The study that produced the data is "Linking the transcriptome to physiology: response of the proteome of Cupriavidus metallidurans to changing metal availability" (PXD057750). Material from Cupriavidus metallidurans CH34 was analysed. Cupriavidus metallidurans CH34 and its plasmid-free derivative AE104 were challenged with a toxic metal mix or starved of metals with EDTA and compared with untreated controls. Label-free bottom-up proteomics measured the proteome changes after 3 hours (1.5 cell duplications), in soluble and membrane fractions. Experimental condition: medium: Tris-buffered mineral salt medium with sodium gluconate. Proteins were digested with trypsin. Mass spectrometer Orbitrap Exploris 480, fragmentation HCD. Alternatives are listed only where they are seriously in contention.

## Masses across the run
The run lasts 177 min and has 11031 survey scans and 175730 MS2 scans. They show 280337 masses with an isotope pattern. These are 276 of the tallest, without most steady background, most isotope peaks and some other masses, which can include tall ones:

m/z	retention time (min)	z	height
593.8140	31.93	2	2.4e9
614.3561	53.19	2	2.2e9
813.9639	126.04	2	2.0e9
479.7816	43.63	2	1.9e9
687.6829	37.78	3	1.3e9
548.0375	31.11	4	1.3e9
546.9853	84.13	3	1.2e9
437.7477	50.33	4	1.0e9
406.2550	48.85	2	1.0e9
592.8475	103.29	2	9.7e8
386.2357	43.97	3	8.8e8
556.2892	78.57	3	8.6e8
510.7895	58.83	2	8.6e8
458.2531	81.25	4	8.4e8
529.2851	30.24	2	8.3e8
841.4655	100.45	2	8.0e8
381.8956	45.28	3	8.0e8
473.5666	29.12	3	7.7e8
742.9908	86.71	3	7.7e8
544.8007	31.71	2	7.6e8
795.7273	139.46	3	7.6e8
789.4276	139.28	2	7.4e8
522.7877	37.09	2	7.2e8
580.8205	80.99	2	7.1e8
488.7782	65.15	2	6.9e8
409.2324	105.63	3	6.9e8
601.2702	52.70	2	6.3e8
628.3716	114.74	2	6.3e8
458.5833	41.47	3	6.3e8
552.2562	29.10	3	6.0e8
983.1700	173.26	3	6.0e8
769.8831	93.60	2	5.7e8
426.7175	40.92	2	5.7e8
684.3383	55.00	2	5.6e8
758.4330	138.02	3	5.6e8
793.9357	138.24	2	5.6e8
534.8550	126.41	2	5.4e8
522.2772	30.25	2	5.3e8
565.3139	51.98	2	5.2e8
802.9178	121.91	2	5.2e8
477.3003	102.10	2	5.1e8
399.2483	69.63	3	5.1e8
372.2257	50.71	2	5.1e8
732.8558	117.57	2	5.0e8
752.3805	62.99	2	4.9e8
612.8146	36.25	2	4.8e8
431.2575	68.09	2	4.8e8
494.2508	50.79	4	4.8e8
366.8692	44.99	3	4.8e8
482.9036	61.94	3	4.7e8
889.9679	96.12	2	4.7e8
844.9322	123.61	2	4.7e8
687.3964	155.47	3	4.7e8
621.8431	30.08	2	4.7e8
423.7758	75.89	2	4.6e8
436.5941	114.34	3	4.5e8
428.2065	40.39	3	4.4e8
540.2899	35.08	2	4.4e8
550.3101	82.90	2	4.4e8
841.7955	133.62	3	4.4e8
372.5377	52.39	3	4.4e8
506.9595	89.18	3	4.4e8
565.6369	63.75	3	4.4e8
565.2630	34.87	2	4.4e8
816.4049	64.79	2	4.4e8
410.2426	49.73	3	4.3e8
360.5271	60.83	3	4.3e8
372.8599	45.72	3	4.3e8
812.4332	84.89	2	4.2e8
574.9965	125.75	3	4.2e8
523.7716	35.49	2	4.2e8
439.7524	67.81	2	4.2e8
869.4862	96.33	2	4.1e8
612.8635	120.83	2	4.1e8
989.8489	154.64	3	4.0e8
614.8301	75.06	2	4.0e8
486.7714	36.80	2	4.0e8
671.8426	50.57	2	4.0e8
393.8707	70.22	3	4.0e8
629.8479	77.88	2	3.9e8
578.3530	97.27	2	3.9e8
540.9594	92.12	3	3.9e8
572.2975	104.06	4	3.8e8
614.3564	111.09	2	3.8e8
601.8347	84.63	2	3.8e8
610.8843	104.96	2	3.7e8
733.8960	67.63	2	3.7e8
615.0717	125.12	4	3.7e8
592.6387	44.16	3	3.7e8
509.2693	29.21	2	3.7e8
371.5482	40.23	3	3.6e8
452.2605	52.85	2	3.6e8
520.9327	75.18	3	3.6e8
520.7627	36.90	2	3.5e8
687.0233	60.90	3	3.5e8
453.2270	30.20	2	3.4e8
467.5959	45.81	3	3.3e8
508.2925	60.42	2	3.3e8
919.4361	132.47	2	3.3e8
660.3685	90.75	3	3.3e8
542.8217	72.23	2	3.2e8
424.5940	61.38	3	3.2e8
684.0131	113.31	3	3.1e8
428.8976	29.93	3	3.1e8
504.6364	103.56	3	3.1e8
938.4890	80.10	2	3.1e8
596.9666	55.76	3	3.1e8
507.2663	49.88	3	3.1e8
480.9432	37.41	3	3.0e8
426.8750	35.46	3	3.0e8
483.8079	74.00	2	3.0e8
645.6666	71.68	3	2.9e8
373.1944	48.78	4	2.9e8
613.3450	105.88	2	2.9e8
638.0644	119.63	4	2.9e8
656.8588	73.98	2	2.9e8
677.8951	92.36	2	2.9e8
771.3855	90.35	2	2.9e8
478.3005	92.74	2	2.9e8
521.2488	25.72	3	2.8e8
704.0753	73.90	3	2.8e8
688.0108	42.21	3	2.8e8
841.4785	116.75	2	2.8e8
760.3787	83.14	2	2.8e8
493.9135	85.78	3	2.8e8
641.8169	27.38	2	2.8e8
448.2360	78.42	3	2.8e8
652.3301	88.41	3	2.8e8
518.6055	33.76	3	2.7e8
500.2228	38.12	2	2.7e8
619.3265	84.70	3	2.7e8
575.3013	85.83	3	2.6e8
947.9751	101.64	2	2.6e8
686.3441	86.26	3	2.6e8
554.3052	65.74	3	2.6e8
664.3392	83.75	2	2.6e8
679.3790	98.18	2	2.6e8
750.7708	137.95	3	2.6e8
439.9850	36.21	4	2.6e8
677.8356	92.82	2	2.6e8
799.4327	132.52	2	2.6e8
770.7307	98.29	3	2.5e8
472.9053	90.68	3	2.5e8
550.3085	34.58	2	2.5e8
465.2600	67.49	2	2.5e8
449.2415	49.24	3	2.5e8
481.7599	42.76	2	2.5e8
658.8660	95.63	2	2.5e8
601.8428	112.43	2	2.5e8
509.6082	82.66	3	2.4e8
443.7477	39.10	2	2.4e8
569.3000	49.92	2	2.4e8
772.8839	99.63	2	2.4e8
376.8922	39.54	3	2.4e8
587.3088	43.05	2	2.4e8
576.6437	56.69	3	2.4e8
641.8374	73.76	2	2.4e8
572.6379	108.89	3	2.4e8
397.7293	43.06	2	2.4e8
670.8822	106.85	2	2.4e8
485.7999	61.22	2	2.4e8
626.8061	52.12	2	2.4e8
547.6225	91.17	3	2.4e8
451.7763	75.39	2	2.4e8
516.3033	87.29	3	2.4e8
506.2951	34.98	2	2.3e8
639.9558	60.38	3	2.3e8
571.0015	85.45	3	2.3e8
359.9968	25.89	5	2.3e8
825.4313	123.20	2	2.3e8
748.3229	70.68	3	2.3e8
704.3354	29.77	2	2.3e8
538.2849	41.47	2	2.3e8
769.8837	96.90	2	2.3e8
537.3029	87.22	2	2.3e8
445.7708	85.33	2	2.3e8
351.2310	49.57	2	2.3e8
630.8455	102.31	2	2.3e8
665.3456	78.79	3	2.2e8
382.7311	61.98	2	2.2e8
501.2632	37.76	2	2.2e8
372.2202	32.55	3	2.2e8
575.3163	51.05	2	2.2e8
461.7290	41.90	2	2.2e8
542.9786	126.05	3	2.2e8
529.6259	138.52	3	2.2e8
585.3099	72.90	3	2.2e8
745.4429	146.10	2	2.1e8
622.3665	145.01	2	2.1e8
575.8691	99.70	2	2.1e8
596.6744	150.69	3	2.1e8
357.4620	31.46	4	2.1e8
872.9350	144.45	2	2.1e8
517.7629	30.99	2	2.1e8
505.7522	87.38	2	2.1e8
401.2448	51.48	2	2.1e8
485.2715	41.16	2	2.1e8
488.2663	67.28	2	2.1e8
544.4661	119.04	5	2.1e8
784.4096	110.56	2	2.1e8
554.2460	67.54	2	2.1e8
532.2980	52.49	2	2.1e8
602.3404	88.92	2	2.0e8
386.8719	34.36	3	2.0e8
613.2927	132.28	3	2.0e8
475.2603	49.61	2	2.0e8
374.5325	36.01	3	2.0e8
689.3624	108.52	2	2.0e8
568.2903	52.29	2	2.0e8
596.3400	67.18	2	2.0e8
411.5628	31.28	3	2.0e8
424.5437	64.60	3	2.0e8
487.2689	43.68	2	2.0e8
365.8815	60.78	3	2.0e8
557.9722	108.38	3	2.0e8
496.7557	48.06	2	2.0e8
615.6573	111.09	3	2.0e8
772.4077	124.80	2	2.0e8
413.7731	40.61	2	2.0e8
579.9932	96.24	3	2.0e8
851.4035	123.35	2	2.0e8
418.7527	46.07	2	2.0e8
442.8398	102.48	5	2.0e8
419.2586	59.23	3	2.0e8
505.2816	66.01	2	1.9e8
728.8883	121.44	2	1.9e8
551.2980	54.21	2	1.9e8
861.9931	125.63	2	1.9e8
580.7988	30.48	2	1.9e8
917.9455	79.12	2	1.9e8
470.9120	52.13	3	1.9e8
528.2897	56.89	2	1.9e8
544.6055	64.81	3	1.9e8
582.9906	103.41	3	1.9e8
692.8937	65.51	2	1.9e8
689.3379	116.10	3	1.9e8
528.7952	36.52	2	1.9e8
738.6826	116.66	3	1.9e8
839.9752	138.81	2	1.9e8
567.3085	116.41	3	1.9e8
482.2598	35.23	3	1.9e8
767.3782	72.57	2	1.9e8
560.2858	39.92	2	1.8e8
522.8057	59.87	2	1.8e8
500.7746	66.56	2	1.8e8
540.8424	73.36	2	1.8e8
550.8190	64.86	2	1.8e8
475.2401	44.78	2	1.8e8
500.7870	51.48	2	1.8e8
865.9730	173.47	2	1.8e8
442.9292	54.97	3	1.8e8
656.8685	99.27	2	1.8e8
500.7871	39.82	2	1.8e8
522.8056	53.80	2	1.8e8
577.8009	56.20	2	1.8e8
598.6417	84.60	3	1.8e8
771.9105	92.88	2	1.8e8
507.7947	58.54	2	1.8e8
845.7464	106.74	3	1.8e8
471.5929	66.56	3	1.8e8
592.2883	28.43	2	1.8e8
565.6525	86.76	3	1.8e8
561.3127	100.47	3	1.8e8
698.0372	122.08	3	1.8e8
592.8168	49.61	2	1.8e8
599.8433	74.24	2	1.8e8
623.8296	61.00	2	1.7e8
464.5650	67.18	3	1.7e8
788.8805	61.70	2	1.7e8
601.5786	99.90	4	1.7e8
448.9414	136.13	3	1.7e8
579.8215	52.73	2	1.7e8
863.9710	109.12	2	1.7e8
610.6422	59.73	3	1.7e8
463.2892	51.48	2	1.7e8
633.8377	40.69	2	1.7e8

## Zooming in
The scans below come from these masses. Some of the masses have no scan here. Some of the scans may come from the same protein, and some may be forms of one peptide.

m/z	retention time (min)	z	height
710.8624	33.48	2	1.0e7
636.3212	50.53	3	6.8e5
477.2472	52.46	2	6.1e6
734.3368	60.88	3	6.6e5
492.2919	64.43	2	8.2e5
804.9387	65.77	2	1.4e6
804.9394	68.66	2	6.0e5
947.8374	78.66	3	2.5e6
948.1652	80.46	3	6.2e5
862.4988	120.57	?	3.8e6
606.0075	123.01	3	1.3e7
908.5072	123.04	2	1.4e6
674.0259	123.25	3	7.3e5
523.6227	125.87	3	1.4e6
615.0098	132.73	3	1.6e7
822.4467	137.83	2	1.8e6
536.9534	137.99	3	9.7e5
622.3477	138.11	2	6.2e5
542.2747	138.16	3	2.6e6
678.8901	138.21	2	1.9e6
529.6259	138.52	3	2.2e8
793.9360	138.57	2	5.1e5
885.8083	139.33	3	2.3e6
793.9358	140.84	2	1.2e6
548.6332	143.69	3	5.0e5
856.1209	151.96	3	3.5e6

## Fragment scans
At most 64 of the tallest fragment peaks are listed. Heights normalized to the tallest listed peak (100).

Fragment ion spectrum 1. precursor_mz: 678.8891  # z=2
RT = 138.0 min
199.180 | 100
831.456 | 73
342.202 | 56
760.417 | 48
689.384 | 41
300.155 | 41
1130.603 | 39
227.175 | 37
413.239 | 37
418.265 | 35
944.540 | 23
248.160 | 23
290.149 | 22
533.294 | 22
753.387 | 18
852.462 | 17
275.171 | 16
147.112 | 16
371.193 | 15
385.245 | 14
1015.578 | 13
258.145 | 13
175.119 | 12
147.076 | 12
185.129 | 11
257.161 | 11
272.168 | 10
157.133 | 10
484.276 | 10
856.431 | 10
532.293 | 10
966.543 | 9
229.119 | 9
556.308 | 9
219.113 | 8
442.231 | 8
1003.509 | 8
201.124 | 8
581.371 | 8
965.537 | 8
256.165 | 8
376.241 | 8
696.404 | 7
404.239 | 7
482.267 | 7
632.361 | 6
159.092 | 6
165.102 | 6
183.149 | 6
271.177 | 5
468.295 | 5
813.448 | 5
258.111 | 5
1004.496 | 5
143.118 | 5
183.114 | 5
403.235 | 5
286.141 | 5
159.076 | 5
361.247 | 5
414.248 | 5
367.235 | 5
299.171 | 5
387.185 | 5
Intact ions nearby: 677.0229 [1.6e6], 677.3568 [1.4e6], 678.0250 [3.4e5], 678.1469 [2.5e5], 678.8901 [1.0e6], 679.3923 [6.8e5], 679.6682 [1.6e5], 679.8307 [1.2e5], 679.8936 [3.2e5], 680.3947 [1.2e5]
Ion assignments: {"a2": 199.180, "y9": 831.456, "b3": 342.202, "y8": 760.417, "y7": 689.384, "internal IDA": 300.155, "y12": 1130.603, "b2": 227.175, "b4": 413.239, "y4": 418.265, "y10": 944.540, "y2": 248.160, "y5": 533.294, "y1": 147.112, "internal DAIA": 371.193, "a4": 385.245, "y11": 1015.578, "internal AI": 185.129, "internal AI-CO": 157.133, "internal ID": 229.119, "internal ID-CO": 201.124, "internal AIA": 256.165, "y6": 632.361, "y9-H2O": 813.448, "internal DGL": 286.141, "y3": 361.247, "internal AAGV": 299.171, "internal DGLT": 387.185}
Matches:
  LIDAIAAGVDGLTK (99%)

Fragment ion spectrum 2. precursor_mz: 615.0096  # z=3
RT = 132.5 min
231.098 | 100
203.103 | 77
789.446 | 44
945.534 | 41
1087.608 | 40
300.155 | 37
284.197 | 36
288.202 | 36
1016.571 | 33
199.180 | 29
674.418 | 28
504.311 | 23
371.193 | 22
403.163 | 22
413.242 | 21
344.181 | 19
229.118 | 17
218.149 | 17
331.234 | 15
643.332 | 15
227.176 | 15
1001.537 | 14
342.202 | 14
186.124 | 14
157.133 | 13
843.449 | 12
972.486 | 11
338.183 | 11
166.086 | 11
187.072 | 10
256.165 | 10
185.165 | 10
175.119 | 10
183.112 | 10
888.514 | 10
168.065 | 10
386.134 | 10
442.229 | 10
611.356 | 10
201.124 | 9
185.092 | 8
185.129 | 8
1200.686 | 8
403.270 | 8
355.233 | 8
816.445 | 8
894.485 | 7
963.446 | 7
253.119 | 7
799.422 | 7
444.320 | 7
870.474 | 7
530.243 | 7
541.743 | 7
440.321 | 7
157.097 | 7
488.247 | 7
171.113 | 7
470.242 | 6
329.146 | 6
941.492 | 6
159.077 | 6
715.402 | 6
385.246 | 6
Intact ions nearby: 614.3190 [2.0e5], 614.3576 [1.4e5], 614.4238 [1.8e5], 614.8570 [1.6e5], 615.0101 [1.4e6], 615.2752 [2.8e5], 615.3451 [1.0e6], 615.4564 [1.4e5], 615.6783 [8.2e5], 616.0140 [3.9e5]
Ion assignments: {"b2": 231.098, "a2": 203.103, "y7": 789.446, "y9": 945.534, "y11": 1087.608, "internal IDA": 300.155, "y10": 1016.571, "internal LI-CO": 199.180, "y6": 674.418, "y4": 504.311, "internal DAIA": 371.193, "internal LIDA": 413.242, "b3": 344.181, "internal ID": 229.118, "y2": 218.149, "b6": 643.332, "internal LI": 227.176, "internal LID": 342.202, "internal AI-CO": 157.133, "internal DA": 187.072, "internal AIA": 256.165, "y8": 888.514, "y2-NH3": 201.124, "internal AI": 185.129, "y12": 1200.686, "y3": 403.270, "internal GV": 157.097, "internal GL": 171.113, "internal GVDG": 329.146, "internal DA-CO": 159.077}
Matches:
  TELIDAIAAGVDGLTK(+57.02)AK (90%)

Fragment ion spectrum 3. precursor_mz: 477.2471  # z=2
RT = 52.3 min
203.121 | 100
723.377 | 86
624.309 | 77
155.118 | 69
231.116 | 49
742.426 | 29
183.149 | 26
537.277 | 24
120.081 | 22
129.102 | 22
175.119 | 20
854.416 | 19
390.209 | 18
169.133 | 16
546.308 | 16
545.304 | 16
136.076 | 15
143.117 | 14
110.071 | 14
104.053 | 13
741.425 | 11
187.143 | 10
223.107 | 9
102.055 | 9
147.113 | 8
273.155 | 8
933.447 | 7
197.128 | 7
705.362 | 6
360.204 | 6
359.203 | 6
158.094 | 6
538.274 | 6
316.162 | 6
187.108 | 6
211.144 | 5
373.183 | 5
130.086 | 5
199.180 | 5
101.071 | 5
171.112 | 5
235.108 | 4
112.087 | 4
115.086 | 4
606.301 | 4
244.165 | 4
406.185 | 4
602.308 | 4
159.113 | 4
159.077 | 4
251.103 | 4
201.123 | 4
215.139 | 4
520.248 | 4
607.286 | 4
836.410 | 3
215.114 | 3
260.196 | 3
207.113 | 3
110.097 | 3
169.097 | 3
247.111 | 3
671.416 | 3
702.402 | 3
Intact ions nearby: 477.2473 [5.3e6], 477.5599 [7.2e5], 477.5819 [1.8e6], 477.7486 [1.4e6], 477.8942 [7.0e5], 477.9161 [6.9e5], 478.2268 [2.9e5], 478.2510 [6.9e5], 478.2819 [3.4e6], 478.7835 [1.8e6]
Ion assignments: {"a2": 203.121, "y7": 723.377, "y6": 624.309, "b2": 231.116, "y5": 537.277, "imm F": 120.081, "y1": 175.119, "y8": 854.416, "y4": 390.209, "imm M": 104.053, "y7-H2O": 705.362, "y1-NH3": 158.094, "y3-NH3": 316.162, "internal VS": 187.108, "y4-NH3": 373.183, "internal SF": 235.108, "imm R-NH3": 112.087, "y6-H2O": 606.301, "internal VS-CO": 159.113, "internal GT": 159.077, "y5-NH3": 520.248, "y6-NH3": 607.286, "y8-H2O": 836.410, "y2-NH3": 215.114, "internal SF-CO": 207.113, "internal VS-H2O": 169.097}
Matches:
  VMVSFGTGR (99%)

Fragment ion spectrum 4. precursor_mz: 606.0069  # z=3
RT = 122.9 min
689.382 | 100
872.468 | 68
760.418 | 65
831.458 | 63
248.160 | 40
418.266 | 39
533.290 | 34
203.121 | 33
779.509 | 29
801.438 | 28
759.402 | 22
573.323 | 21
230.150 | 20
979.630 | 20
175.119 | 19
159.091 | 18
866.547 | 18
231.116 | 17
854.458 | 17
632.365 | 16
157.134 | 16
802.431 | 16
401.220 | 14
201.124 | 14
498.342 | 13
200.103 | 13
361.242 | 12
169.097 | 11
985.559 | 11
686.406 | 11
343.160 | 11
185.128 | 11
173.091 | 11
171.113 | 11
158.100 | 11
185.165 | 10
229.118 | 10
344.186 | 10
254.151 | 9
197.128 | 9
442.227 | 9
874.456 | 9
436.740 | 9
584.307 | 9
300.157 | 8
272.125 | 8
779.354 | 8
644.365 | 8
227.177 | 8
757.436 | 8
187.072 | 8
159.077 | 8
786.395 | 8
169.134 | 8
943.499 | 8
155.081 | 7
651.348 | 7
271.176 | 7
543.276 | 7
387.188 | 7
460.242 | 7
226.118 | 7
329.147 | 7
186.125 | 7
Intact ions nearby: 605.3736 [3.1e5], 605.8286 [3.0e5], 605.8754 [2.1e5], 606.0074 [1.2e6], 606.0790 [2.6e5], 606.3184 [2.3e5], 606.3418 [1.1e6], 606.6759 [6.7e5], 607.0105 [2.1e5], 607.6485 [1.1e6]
Against scan 1, this peptide measures about 459.24 Da heavier. Recurring here: scan 1's y2, y3, y4, y5, y6, y7, y8 and y9. Shifted by that mass: that scan's b2 to 686.406 (b6 here), b3 to 801.438 (b7 here), b4 to 872.468 (b8 here).
Ion assignments: {"y7": 689.382, "b8": 872.468, "y8": 760.418, "y9": 831.458, "y2": 248.160, "y4": 418.266, "y5": 533.290, "b7": 801.438, "b5": 573.323, "b2": 230.150, "b8-H2O": 854.458, "y6": 632.365, "internal AI-CO": 157.134, "b7²⁺": 401.220, "y4-NH3²⁺": 201.124, "internal AAG": 200.103, "y3": 361.242, "b9": 985.559, "b6": 686.406, "internal AGVD": 343.160, "internal AI": 185.128, "internal GL": 171.113, "internal ID": 229.118, "b4-H2O": 442.227, "b8²⁺": 436.740, "b12-NH3²⁺": 584.307, "internal IDA": 300.157, "internal GVD": 272.125, "internal LI": 227.177, "internal DA": 187.072, "internal DA-CO": 159.077, "internal DGLT": 387.188, "b4": 460.242, "internal GVDG": 329.147}
Matches:
  TKTELIDAIAAGVDGLTK (99%)
Likely also present: MVLSPAIPILR [z=2] - y1 175.119, b2 231.116, y4 498.342, y7 779.509, y8 866.547, y9 979.630

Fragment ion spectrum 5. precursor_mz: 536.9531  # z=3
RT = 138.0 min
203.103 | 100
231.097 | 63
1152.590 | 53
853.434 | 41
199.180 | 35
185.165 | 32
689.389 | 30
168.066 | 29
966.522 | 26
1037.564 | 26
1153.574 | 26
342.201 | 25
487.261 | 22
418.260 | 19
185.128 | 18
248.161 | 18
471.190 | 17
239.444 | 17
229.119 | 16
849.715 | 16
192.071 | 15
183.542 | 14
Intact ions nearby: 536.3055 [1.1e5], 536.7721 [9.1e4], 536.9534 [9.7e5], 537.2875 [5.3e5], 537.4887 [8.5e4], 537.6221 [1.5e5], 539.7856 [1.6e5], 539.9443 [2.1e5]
Ion assignments: {"a2": 203.103, "b2": 231.097, "y12": 1152.590, "y9": 853.434, "y10": 966.522, "y11": 1037.564, "internal LID": 342.201, "y4": 418.260, "internal AI": 185.128, "y2": 248.161, "internal ID": 229.119}
Matches:
  TELIDAIAAGVDGLTK with a sodium ion in place of a proton (+21.982 Da); the site is not settled (40%)

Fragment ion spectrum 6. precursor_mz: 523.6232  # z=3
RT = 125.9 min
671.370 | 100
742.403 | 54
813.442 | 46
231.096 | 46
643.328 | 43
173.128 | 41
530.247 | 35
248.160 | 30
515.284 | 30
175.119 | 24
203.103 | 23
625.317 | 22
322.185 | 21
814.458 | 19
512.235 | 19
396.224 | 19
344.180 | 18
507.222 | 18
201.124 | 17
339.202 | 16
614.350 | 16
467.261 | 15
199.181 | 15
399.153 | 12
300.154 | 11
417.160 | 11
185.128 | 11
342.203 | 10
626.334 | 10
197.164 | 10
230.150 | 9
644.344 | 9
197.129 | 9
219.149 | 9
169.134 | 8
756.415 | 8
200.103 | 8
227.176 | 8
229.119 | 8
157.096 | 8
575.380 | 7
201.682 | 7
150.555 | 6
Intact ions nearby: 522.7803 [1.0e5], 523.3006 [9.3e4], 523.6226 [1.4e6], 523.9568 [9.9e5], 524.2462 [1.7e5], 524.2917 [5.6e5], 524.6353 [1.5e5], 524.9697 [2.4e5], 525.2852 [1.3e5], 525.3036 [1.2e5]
Compared with scan 2, the neutral mass is about 274.16 Da lighter. Recurring here: scan 2's b2, b3 and b6. Moved by the same mass: scan 2's y7 to 515.284 (y5 here), y8 to 614.350 (y6 here), y9 to 671.370 (y7 here), y10 to 742.403 (y8 here), y11 to 813.442 (y9 here).
Ion assignments: {"y7": 671.370, "y8": 742.403, "y9": 813.442, "b2": 231.096, "b6": 643.328, "y2": 248.160, "y5": 515.284, "a2": 203.103, "b6-H2O": 625.317, "b3": 344.180, "y4-NH3²⁺": 201.124, "y6": 614.350, "internal LI-CO": 199.181, "internal IDA": 300.154, "internal AI": 185.128, "internal LID": 342.203, "y2-H2O": 230.150, "b7": 756.415, "internal AAG": 200.103, "internal LI": 227.176, "internal ID": 229.119, "internal GV": 157.096}
Matches:
  TELIDAIAAGVD(-18.01)GLTK (65%)
  TELIDAIAAGVDGLT(-18.01)K (20%)

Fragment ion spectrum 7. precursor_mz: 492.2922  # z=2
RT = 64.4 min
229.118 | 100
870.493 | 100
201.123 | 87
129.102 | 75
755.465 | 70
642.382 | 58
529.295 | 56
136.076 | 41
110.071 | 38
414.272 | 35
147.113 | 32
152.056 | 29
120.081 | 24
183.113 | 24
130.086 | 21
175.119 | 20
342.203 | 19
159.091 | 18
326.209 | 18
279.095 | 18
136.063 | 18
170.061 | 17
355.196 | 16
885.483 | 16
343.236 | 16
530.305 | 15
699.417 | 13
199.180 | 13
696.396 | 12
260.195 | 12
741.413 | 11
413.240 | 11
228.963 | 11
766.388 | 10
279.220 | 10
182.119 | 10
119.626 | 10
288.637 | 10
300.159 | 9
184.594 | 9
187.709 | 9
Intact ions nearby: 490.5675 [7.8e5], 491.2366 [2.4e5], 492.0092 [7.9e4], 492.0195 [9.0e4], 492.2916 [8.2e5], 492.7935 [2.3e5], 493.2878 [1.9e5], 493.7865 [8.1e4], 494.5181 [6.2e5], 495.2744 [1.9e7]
Ion assignments: nothing assigned
Matches: no reliable match

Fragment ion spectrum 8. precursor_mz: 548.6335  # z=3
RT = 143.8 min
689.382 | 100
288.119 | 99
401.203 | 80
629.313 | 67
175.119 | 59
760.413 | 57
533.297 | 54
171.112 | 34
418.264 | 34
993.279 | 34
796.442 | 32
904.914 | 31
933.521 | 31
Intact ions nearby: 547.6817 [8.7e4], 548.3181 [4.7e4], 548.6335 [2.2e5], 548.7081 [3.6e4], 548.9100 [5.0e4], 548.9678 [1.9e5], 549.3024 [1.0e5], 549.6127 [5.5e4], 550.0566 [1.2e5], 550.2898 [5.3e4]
Ion assignments: {"y7": 689.382, "b2": 288.119, "b3": 401.203, "b5": 629.313, "y8": 760.413, "y5": 533.297, "internal GL": 171.112, "y4": 418.264}
Matches:
  (+57.02)-TELIDAIAAGVDGLTK (35%)

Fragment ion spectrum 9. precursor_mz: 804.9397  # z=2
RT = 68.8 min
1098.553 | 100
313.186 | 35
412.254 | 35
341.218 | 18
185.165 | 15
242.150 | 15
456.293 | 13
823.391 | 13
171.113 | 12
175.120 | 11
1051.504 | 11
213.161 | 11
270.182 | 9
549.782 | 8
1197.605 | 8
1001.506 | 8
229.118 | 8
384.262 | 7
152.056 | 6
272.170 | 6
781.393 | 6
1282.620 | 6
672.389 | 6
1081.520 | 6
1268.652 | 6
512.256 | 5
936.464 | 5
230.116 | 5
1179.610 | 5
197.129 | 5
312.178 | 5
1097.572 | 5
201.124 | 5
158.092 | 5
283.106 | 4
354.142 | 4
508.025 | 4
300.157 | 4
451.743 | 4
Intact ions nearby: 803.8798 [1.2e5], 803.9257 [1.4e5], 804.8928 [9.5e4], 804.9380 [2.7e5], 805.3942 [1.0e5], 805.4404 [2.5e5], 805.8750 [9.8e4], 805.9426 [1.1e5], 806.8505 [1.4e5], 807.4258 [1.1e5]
Ion assignments: {"y12": 1098.553, "internal AVAA": 313.186, "b5": 412.254, "b4": 341.218, "internal AVA": 242.150, "y4": 456.293, "b2": 171.113, "y1": 175.120, "b3": 270.182, "y12²⁺": 549.782, "y13": 1197.605, "y11": 1001.506, "a5": 384.262, "y2": 272.170, "y12-NH3": 1081.520, "y14": 1268.652, "y13-H2O": 1179.610, "internal VP": 197.129, "y1-NH3": 158.092, "internal N(+0.98)AI": 300.157}
Matches:
  VAVAAVPGSGTGAN(+0.98)AIPR (95%)

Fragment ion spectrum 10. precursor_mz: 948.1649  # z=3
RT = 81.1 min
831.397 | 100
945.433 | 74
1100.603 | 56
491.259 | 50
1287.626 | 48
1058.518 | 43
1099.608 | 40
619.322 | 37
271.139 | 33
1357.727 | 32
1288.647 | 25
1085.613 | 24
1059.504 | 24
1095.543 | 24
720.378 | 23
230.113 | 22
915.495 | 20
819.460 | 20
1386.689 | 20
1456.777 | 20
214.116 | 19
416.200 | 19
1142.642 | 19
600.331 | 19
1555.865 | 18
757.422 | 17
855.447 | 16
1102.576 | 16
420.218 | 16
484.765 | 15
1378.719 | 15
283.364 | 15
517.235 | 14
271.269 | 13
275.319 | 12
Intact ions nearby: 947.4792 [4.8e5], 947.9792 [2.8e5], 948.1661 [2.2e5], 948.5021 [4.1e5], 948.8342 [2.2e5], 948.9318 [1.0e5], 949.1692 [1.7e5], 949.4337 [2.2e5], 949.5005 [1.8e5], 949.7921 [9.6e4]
Ion assignments: {"y9": 831.397, "y10": 945.433, "y5": 491.259, "y13": 1287.626, "y11": 1058.518, "b13": 1357.727, "b9": 1085.613, "b14-NH3²⁺": 720.378, "internal QT": 230.113, "y14": 1386.689, "b14": 1456.777, "internal VGG": 214.116, "y9²⁺": 416.200, "b10": 1142.642, "b11²⁺": 600.331, "b15": 1555.865, "b6": 757.422, "y4": 420.218, "b8-H2O²⁺": 484.765}
Matches:
  RPYIVQQTVGGTGVVTQINPGAN(+0.98)ATGSR (90%)

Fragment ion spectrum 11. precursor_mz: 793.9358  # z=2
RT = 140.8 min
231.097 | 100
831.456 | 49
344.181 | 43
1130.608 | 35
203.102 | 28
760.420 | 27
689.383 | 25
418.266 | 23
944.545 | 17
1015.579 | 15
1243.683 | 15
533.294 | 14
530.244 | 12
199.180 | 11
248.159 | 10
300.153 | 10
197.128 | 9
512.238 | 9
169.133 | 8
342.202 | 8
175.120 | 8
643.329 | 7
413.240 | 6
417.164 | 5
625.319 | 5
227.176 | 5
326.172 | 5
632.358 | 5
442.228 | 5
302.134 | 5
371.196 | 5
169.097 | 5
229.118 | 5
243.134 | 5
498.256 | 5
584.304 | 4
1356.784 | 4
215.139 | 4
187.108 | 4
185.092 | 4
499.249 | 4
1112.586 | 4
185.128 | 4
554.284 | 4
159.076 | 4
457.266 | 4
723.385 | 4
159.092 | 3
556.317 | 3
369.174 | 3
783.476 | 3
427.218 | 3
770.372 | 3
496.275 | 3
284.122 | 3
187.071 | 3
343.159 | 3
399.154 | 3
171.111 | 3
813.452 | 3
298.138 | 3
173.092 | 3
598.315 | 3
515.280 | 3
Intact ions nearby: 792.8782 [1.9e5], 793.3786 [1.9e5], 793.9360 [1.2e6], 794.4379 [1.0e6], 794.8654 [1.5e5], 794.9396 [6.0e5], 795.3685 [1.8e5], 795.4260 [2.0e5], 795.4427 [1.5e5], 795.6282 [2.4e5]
Relative to scan 4, this peptide measures about 229.14 Da lighter. Recurring here: that scan's y2, y4, y5, y6, y7, y8 and y9. Shifted by that mass: scan 4's b4 to 231.097 (b2 here), b5 to 344.181 (b3 here), b6 to 457.266 (b4 here), b8 to 643.329 (b6 here).
Ion assignments: {"b2": 231.097, "y9": 831.456, "b3": 344.181, "y12": 1130.608, "a2": 203.102, "y8": 760.420, "y7": 689.383, "y4": 418.266, "y10": 944.545, "y11": 1015.579, "y13": 1243.683, "y5": 533.294, "internal LI-CO": 199.180, "y2": 248.159, "internal IDA": 300.153, "internal LT-H2O": 197.128, "internal LID": 342.202, "b6": 643.329, "internal LIDA": 413.240, "b6-H2O": 625.319, "internal LI": 227.176, "b3-H2O": 326.172, "y6": 632.358, "internal DAIA": 371.196, "internal ID": 229.118, "internal EL": 243.134, "y14": 1356.784, "internal LT": 215.139, "y12-H2O": 1112.586, "internal AI": 185.128, "b5-H2O": 554.284, "internal DA-CO": 159.076, "b4": 457.266, "internal DA": 187.071, "internal AGVD": 343.159, "internal GL": 171.111, "y9-H2O": 813.452, "y5-H2O": 515.280}
Matches:
  TELIDAIAAGVDGLTK (99%)

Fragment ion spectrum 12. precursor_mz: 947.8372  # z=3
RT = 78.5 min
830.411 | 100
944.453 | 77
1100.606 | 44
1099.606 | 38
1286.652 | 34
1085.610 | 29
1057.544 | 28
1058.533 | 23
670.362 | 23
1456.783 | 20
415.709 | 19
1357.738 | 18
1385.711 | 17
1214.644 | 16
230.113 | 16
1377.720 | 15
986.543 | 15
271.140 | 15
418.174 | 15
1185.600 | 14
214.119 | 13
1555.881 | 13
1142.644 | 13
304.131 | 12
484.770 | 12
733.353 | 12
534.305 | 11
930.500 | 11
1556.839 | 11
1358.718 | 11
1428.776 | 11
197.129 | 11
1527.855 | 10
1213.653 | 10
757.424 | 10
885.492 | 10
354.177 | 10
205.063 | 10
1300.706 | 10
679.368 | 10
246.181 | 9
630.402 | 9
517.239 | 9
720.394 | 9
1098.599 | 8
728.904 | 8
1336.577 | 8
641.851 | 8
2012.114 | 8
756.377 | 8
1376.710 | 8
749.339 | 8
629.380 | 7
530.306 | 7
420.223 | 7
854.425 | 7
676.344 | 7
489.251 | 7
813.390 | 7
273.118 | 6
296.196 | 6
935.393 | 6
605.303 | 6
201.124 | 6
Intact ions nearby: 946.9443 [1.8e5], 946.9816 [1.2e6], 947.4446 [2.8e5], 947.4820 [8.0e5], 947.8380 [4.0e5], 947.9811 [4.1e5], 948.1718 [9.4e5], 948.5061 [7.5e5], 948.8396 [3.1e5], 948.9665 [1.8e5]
Against scan 10, the neutral mass is about 0.98 Da lighter. The peaks in common include that scan's b6, b9, b10, b13, b14, b15 and y4. Moved by the same mass, divided by the ion's charge: that scan's y9 to 830.411, y9²⁺ to 415.709, y10 to 944.453, y11 to 1057.544, y13 to 1286.652.
Ion assignments: {"y9": 830.411, "y10": 944.453, "y13": 1286.652, "b9": 1085.610, "y11": 1057.544, "b13-H2O²⁺": 670.362, "b14": 1456.783, "y9²⁺": 415.709, "b13": 1357.738, "y14": 1385.711, "internal QT": 230.113, "b8": 986.543, "y12": 1185.600, "internal VGG": 214.119, "b15": 1555.881, "b10": 1142.644, "b8-H2O²⁺": 484.770, "y8": 733.353, "b9-H2O²⁺": 534.305, "b6": 757.424, "b7": 885.492, "b12": 1300.706, "b13²⁺": 679.368, "b14-NH3²⁺": 720.394, "b14²⁺": 728.904, "b12-H2O²⁺": 641.851, "b19": 2012.114, "b5": 629.380, "b4": 530.306, "y4": 420.223, "y7": 676.344, "y9-NH3": 813.390, "y6": 605.303, "internal TV": 201.124}
Matches:
  RPYIVQQTVGGTGVVTQINPGANATGSR (99%)

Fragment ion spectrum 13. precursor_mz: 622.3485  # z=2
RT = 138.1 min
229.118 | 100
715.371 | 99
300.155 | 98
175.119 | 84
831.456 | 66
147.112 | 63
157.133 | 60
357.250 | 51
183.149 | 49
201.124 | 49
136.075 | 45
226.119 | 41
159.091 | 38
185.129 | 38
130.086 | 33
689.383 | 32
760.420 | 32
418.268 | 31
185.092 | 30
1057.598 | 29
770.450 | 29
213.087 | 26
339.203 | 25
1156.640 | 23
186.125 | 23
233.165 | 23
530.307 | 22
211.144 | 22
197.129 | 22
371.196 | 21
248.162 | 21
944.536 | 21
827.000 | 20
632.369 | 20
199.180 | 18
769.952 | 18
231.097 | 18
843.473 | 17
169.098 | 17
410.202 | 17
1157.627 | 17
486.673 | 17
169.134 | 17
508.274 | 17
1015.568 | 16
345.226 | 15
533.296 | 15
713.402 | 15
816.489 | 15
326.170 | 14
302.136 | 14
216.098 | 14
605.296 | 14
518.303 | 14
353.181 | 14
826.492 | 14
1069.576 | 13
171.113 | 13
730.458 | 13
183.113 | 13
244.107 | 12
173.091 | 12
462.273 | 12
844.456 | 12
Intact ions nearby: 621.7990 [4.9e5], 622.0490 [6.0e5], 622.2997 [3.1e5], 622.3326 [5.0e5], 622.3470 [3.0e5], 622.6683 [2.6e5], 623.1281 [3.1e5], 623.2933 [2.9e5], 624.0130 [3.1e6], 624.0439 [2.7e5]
Compared with scan 1, the neutral mass is about 113.08 Da lighter. The peaks in common include scan 1's y4, y5, y6, y7, y8, y9, y10 and y11. Moved by the same mass: that scan's b3 to 229.118 (b2 here), b4 to 300.155 (b3 here).
Ion assignments: {"b2": 229.118, "b3": 300.155, "y9": 831.456, "y1": 147.112, "a2": 201.124, "y1-NH3": 130.086, "y7": 689.383, "y8": 760.420, "y4": 418.268, "y2": 248.162, "y10": 944.536, "y6": 632.369, "y11": 1015.568, "y5": 533.296}
Matches:
  IDAIAAGVDGLTK (99%)

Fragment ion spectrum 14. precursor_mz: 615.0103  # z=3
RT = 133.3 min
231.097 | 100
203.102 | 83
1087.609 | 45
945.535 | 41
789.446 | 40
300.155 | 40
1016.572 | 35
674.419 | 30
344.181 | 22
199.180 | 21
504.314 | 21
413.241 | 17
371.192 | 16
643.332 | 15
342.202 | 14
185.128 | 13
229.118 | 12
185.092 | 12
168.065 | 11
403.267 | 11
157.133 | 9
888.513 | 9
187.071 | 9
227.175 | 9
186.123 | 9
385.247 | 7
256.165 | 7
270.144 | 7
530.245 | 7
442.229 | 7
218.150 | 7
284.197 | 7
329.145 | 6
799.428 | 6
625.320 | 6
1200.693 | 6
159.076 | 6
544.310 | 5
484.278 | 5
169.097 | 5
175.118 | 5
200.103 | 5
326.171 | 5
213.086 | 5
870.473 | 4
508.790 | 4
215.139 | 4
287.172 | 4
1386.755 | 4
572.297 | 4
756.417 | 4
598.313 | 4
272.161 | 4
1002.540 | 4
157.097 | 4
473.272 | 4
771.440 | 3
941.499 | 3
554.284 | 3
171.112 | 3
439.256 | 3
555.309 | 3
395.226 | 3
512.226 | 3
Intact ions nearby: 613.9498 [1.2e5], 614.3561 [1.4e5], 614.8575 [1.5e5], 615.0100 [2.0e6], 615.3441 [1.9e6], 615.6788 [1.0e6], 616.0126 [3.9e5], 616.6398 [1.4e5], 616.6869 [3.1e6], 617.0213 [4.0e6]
The same precursor as scan 2. The peaks in common include that scan's y4, y6, y7, y8, y9, y10, y11 and y12.
Ion assignments: {"b2": 231.097, "a2": 203.102, "y11": 1087.609, "y9": 945.535, "y7": 789.446, "internal IDA": 300.155, "y10": 1016.572, "y6": 674.419, "b3": 344.181, "internal LI-CO": 199.180, "y4": 504.314, "internal LIDA": 413.241, "internal DAIA": 371.192, "b6": 643.332, "internal LID": 342.202, "internal AI": 185.128, "internal ID": 229.118, "y3": 403.267, "internal AI-CO": 157.133, "y8": 888.513, "internal DA": 187.071, "internal LI": 227.175, "internal AIA": 256.165, "y2": 218.150, "internal GVDG": 329.145, "b6-H2O": 625.320, "y12": 1200.693, "internal DA-CO": 159.076, "y11²⁺": 544.310, "internal AAG": 200.103, "b3-H2O": 326.171, "b2-H2O": 213.086, "y10²⁺": 508.790, "internal LT": 215.139, "internal TK(+57.02)": 287.172, "y14": 1386.755, "b5": 572.297, "b7": 756.417, "internal GLT": 272.161, "internal GV": 157.097, "y9²⁺": 473.272, "y7-H2O": 771.440, "b5-H2O": 554.284, "internal GL": 171.112, "b4-H2O": 439.256, "y7²⁺": 395.226}
Matches:
  TELIDAIAAGVDGLTK(+57.02)AK (85%)

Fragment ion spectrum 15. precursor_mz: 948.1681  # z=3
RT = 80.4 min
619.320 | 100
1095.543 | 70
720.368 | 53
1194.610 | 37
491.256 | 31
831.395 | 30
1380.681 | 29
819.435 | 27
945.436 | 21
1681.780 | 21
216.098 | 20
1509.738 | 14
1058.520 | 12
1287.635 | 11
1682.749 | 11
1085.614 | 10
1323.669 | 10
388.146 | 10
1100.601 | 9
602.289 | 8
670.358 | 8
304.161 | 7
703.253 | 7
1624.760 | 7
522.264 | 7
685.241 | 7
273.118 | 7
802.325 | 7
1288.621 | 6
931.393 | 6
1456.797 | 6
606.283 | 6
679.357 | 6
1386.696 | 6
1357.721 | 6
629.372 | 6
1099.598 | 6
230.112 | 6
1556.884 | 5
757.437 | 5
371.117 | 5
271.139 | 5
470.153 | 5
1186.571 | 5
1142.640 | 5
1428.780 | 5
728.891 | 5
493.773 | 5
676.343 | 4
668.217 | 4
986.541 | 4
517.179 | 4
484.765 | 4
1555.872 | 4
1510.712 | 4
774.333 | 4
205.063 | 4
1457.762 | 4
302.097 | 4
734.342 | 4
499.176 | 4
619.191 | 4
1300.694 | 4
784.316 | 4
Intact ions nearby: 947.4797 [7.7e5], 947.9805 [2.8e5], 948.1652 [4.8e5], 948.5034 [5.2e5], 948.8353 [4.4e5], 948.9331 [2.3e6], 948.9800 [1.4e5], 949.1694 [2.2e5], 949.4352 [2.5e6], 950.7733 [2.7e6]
The same precursor as scan 10. The peaks in common include scan 10's b14, b15, y5, y9, y10, y11, y13 and y14.
Ion assignments: {"y5": 491.256, "y9": 831.395, "y10": 945.436, "internal GGT": 216.098, "y11": 1058.520, "y13": 1287.635, "b9": 1085.614, "b13-H2O²⁺": 670.358, "internal GGTG": 273.118, "b14": 1456.797, "y6": 606.283, "b13²⁺": 679.357, "y14": 1386.696, "b13": 1357.721, "b5": 629.372, "internal ATG": 230.112, "b15 M+1": 1556.884, "b6": 757.437, "y12": 1186.571, "b10": 1142.640, "b14²⁺": 728.891, "b8²⁺": 493.773, "b8": 986.541, "b8-H2O²⁺": 484.765, "b15": 1555.872, "y8": 734.342, "b12": 1300.694}
Matches:
  RPYIVQQTVGGTGVVTQINPGAN(+0.98)ATGSR (98%)

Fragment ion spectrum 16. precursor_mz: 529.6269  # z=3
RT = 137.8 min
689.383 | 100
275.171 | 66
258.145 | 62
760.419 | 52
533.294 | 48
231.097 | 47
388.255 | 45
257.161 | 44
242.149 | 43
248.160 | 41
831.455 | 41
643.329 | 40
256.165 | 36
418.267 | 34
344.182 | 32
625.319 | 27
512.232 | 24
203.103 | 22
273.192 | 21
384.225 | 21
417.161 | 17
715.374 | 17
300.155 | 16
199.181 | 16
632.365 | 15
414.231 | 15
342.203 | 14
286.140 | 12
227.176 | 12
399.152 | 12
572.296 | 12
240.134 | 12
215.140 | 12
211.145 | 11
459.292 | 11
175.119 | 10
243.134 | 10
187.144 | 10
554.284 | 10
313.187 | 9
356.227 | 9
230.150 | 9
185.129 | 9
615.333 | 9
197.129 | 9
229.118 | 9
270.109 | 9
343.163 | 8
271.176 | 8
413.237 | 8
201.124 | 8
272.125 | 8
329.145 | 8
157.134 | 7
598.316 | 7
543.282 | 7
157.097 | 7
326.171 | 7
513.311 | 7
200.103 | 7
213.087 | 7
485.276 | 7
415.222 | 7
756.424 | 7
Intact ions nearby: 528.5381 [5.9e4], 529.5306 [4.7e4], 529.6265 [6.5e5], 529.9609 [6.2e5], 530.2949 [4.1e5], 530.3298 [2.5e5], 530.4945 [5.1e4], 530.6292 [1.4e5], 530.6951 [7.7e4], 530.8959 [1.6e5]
Same neutral mass as scan 11, in a different charge state, but 3 min earlier. The peaks in common include that scan's b6, y2, y4, y5, y6, y7, y8 and y9.
Ion assignments: {"y7": 689.383, "y5-H2O²⁺": 258.145, "y8": 760.419, "y5": 533.294, "b2": 231.097, "y2": 248.160, "y9": 831.455, "b6": 643.329, "internal AIA": 256.165, "y4": 418.267, "b3": 344.182, "b6-H2O": 625.319, "a2": 203.103, "internal IDA": 300.155, "internal LI-CO": 199.181, "y6": 632.365, "internal LID": 342.203, "internal DGL": 286.140, "internal LI": 227.176, "b5": 572.296, "internal LT": 215.140, "internal EL": 243.134, "internal LT-CO": 187.144, "b5-H2O": 554.284, "internal IAAG": 313.187, "y2-H2O": 230.150, "internal AI": 185.129, "y6-NH3": 615.333, "internal LT-H2O": 197.129, "internal ID": 229.118, "internal AGVD": 343.163, "internal LIDA": 413.237, "y4-NH3²⁺": 201.124, "internal GVD": 272.125, "internal GVDG": 329.145, "internal AI-CO": 157.134, "internal GV": 157.097, "b3-H2O": 326.171, "internal AAG": 200.103, "b2-H2O": 213.087}
Matches:
  TELIDAIAAGVDGLTK (99%)

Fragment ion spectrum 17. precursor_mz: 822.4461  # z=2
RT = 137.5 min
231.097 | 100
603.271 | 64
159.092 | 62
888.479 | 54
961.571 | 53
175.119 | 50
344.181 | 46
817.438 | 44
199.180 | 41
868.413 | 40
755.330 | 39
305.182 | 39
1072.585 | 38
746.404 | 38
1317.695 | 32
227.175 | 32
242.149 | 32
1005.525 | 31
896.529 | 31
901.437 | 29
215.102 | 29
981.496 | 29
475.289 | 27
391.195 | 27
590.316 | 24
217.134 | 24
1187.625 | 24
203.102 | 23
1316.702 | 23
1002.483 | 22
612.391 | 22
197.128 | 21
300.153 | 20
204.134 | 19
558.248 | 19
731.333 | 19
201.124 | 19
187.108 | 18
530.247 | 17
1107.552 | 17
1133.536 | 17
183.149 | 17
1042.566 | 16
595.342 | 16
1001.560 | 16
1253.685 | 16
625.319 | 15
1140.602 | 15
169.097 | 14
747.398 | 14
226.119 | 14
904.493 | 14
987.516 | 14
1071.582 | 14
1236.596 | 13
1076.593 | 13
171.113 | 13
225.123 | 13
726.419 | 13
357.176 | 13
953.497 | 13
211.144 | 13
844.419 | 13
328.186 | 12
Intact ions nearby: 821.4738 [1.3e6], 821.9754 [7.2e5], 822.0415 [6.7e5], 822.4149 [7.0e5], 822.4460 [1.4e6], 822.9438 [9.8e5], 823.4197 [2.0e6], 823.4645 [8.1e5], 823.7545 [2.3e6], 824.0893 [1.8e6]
Ion assignments: nothing assigned
Matches: no peptide assigned

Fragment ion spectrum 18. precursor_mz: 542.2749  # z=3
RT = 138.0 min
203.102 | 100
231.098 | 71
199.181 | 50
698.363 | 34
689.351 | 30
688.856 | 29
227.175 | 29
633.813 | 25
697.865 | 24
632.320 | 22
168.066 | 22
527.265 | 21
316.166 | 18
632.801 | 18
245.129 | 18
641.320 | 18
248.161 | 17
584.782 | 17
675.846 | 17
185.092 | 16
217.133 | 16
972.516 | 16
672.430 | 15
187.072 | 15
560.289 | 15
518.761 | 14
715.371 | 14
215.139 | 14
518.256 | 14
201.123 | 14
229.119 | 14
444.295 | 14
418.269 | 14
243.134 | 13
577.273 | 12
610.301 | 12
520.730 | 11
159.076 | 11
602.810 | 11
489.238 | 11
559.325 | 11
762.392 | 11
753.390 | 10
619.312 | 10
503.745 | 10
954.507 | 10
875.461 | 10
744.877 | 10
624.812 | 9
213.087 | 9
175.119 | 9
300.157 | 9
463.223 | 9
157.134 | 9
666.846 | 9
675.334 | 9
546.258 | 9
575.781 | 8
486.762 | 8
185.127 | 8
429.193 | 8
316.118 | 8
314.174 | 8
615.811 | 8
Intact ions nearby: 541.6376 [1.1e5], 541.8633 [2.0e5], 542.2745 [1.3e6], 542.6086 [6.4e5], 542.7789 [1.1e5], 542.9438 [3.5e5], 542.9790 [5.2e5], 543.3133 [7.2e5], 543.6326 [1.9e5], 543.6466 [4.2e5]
Ion assignments: {"a2": 203.102, "b2": 231.098, "y14²⁺ M+1": 698.363, "y14-NH3²⁺": 689.351, "y14-H2O²⁺": 688.856, "y14²⁺": 697.865, "y13-H2O²⁺": 632.320, "y13²⁺": 641.320, "y2": 248.161, "y12²⁺": 584.782, "y4-NH3²⁺": 201.123, "y4": 418.269, "y15²⁺": 762.392, "b2-H2O": 213.087, "y12-H2O²⁺": 575.781}
Matches:
  TELIDAIAAGVDGLTK, carrying a calcium ion in place of two protons (+37.947 Da) at an undetermined site (35%)

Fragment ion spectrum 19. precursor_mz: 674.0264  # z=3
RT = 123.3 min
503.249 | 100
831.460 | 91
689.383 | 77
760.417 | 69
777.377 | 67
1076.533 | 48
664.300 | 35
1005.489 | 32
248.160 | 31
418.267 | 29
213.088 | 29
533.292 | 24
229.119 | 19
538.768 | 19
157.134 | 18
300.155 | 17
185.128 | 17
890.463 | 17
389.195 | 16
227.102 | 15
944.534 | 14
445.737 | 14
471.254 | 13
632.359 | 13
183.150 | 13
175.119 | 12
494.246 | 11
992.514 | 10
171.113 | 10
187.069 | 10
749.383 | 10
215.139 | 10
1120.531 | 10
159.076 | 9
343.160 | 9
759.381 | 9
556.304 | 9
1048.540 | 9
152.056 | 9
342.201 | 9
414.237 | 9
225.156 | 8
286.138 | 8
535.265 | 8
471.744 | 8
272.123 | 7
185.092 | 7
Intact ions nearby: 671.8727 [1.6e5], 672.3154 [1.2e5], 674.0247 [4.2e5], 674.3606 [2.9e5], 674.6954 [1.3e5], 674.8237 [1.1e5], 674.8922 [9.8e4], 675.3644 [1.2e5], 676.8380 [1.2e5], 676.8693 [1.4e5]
Compared with scan 4, this peptide measures about 204.06 Da heavier. Recurring here: scan 4's y2, y4, y5, y6, y7, y8 and y9. Moved by the same mass, divided by the ion's charge: scan 4's b4 to 664.300 (b5 here), b5 to 777.377 (b6 here), b6 to 890.463 (b7 here), b7 to 1005.489 (b8 here), b7²⁺ to 503.249 (b8²⁺ here).
Ion assignments: {"b8²⁺": 503.249, "y9": 831.460, "y7": 689.383, "y8": 760.417, "b6": 777.377, "b9": 1076.533, "b5": 664.300, "b8": 1005.489, "y2": 248.160, "y4": 418.267, "y5": 533.292, "internal ID": 229.119, "b9²⁺": 538.768, "internal AI-CO": 157.134, "internal IDA": 300.155, "internal AI": 185.128, "b7": 890.463, "b6²⁺": 389.195, "y10": 944.534, "b7²⁺": 445.737, "b4-CH4SO": 471.254, "y6": 632.359, "b8-H2O²⁺": 494.246, "internal GL": 171.113, "internal DA": 187.069, "a6": 749.383, "internal LT": 215.139, "internal DA-CO": 159.076, "internal AGVD": 343.160, "b6-H2O": 759.381, "a9": 1048.540, "internal LID": 342.201, "internal DGL": 286.138, "b4": 535.265, "internal GVD": 272.123, "b2-CH4SO": 185.092}
Matches:
  M(+15.99)TK(+57.02)TELIDAIAAGVDGLTK (60%)
  (+57.02)-M(+15.99)TKTELIDAIAAGVDGLTK (10%)

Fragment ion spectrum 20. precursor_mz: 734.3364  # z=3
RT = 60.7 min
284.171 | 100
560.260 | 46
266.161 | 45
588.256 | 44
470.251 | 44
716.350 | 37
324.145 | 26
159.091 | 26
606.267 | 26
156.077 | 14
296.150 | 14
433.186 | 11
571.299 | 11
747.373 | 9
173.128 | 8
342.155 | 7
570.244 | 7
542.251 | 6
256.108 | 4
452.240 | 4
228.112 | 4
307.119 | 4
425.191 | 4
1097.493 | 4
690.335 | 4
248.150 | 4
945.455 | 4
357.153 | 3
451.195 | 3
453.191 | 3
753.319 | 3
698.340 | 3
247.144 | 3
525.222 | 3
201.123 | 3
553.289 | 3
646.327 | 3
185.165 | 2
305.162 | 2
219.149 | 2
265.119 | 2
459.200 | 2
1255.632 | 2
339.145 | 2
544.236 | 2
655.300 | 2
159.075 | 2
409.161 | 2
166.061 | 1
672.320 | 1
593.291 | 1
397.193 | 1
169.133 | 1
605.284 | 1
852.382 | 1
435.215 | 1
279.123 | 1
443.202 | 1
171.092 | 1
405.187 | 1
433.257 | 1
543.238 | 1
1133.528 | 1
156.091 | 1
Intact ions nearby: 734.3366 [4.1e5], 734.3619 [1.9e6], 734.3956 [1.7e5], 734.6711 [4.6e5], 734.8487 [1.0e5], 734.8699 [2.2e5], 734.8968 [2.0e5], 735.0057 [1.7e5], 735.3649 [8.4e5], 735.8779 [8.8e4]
Ion assignments: {"imm W": 159.091, "a2": 173.128, "y11": 1097.493, "y7": 753.319, "b2": 201.123, "y6": 593.291, "y8": 852.382}
Matches:
  TVSATAVC(+57.02)WQGSTVC(+57.02)SSGNTK (55%)

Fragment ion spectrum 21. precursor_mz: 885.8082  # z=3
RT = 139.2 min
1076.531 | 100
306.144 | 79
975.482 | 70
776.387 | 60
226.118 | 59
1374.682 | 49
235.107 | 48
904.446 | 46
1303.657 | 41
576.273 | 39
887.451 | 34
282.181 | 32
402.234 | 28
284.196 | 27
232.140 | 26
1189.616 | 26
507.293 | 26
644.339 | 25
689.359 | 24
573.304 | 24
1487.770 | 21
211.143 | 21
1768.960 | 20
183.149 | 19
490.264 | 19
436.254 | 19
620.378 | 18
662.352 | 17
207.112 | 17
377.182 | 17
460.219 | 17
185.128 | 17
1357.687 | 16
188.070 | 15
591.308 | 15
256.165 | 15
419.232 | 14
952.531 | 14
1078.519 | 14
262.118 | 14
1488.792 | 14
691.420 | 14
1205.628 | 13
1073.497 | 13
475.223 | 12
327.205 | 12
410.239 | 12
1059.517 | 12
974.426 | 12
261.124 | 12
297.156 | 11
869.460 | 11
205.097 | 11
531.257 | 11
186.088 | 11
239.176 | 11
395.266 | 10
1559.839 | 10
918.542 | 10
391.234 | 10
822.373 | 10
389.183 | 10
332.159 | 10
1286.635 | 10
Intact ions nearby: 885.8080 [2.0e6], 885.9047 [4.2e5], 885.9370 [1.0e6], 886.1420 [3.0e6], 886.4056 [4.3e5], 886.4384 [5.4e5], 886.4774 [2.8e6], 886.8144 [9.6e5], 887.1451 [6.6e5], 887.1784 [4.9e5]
Ion assignments: {"y10": 1076.531, "b3": 306.144, "y9": 975.482, "y7": 776.387, "internal PQ": 226.118, "y13": 1374.682, "b2": 235.107, "y8": 904.446, "y12": 1303.657, "y5": 576.273, "b9": 887.451, "internal PLA": 282.181, "y2": 232.140, "y11": 1189.616, "internal PQPLA": 507.293, "b7-H2O": 644.339, "y6": 689.359, "b6-H2O": 573.304, "y14": 1487.770, "internal PL": 211.143, "y17": 1768.960, "internal PL-CO": 183.149, "b5": 490.264, "internal PQPL": 436.254, "internal PQPLAI": 620.378, "b7": 662.352, "a2": 207.112, "internal AL": 185.128, "b6": 591.308, "internal AAL": 256.165, "b4": 419.232, "y4": 475.223, "internal AALA": 327.205, "internal QPLA": 410.239, "y10-NH3": 1059.517, "internal APQ": 297.156, "b9-H2O": 869.460, "internal AN": 186.088, "internal PLAI": 395.266, "a4": 391.234, "y12-NH3": 1286.635}
Matches:
  YAALATAPQPLAIANLTAQSITNEGR (99%)

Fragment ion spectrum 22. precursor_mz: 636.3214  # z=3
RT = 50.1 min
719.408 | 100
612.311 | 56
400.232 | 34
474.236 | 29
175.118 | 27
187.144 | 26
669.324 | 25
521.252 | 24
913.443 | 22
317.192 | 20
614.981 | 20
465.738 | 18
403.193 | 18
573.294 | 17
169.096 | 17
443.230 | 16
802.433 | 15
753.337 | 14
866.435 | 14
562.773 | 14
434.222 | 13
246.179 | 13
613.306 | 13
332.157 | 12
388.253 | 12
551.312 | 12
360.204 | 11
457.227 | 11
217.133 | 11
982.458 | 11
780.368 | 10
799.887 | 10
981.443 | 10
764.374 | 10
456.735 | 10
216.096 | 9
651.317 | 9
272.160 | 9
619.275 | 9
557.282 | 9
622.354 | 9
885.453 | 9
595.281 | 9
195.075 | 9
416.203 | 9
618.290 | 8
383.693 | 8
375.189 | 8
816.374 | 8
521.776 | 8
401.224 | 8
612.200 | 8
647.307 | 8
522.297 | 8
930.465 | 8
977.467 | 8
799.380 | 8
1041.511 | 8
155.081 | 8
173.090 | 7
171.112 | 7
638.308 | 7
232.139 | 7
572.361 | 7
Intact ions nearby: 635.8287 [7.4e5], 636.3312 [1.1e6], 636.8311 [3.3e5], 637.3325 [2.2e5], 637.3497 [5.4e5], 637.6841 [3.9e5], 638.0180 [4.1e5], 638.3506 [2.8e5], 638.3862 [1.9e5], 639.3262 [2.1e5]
Ion assignments: nothing assigned
Matches: unassigned

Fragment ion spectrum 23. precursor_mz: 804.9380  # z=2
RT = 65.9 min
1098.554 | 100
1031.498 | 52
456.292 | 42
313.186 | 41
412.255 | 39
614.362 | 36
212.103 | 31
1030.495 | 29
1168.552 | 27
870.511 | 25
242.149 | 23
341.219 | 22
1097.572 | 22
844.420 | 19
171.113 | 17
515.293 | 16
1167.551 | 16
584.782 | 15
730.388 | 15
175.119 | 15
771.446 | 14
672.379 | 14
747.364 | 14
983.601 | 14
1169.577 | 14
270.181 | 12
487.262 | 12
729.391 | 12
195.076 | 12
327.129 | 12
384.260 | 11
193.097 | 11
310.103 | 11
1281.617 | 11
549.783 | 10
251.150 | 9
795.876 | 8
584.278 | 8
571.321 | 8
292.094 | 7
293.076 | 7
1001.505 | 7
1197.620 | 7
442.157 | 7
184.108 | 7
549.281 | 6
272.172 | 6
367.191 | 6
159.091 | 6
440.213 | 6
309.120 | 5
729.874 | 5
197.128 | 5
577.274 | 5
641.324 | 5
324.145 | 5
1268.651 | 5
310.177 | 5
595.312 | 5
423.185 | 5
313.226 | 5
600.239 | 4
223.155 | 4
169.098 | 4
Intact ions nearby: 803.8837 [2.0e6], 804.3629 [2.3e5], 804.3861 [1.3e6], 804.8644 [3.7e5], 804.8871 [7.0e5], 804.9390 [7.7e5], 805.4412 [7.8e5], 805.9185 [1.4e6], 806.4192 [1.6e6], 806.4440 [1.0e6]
The same precursor as scan 9, but 3 min earlier. The peaks in common include that scan's y1, y2, y4, y11, y12, y12²⁺, y13 and y14.
Ion assignments: {"y12": 1098.554, "y4": 456.292, "internal AVAA": 313.186, "b5": 412.255, "internal AVA": 242.149, "b4": 341.219, "b2": 171.113, "y1": 175.119, "b3": 270.181, "a5": 384.260, "y12²⁺": 549.783, "y5": 571.321, "y11": 1001.505, "y13": 1197.620, "y2": 272.172, "y14": 1268.651, "a4": 313.226}
Matches:
  VAVAAVPGSGTGAN(+0.98)AIPR (99%)

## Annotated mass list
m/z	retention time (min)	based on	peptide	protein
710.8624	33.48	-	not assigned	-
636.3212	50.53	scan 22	not assigned	-
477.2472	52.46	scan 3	VMVSFGTGR	Type-4 fimbrial biogenesis pilY1-related protein (Q1LRZ8)
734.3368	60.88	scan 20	TVSATAVC(+57.02)WQGSTVC(+57.02)SSGNTK (uncertain)	Type-4 fimbrial biogenesis pilY1-related protein (Q1LRZ8), if the peptide is right
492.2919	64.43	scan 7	not assigned	-
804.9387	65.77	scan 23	VAVAAVPGSGTGAN(+0.98)AIPR	Type-4 fimbrial biogenesis pilY1-related protein (Q1LRZ8)
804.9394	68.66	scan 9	VAVAAVPGSGTGAN(+0.98)AIPR	Type-4 fimbrial biogenesis pilY1-related protein (Q1LRZ8)
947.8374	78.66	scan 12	RPYIVQQTVGGTGVVTQINPGANATGSR	Type-4 fimbrial biogenesis pilY1-related protein (Q1LRZ8)
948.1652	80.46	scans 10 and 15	RPYIVQQTVGGTGVVTQINPGAN(+0.98)ATGSR	Type-4 fimbrial biogenesis pilY1-related protein (Q1LRZ8)
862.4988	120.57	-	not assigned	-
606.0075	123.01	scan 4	TKTELIDAIAAGVDGLTK	hup
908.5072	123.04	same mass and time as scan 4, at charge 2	TKTELIDAIAAGVDGLTK	hup
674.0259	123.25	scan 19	M(+15.99)TK(+57.02)TELIDAIAAGVDGLTK (uncertain)	hup, if the peptide is right
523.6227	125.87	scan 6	TELIDAIAAGVD(-18.01)GLTK (site uncertain)	hup
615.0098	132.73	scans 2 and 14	TELIDAIAAGVDGLTK(+57.02)AK	hup
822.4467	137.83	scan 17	not assigned	-
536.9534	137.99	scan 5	TELIDAIAAGVDGLTK with a sodium ion in place of a proton (+21.982 Da) (unlocalised) (only a guess)	hup, if the peptide is right
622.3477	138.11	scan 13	IDAIAAGVDGLTK	hup
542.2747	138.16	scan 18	TELIDAIAAGVDGLTK with a calcium ion in place of two protons (+37.947 Da); the site is not settled (only a guess)	hup, if the peptide is right
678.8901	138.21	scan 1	LIDAIAAGVDGLTK	hup
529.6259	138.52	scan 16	TELIDAIAAGVDGLTK	hup
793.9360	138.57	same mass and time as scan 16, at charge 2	TELIDAIAAGVDGLTK	hup
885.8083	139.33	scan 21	YAALATAPQPLAIANLTAQSITNEGR	Type-4 fimbrial biogenesis pilY1-related protein (Q1LRZ8)
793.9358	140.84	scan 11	TELIDAIAAGVDGLTK	hup
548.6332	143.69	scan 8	(+57.02)-TELIDAIAAGVDGLTK (only a guess)	hup, if the peptide is right
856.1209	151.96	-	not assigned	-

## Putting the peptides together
- Scans 1, 2, 4, 6, 11, 13, 14 and 16: 5 peptides of Histone-like DNA-binding protein (HU) (hup, Q1LHG6). These scans cover residues 2-21 of its 92 residues. Scans 5, 8, 18 and 19 may belong here too.
- Scans 3, 9, 10, 12, 15, 21 and 23: 4 peptides of Type-4 fimbrial biogenesis pilY1-related protein (Rmet_0192, Q1LRZ8). These scans cover residues 868-894, 934-959 and 1093-1120 of its 1127 residues. Scan 20 may belong here too.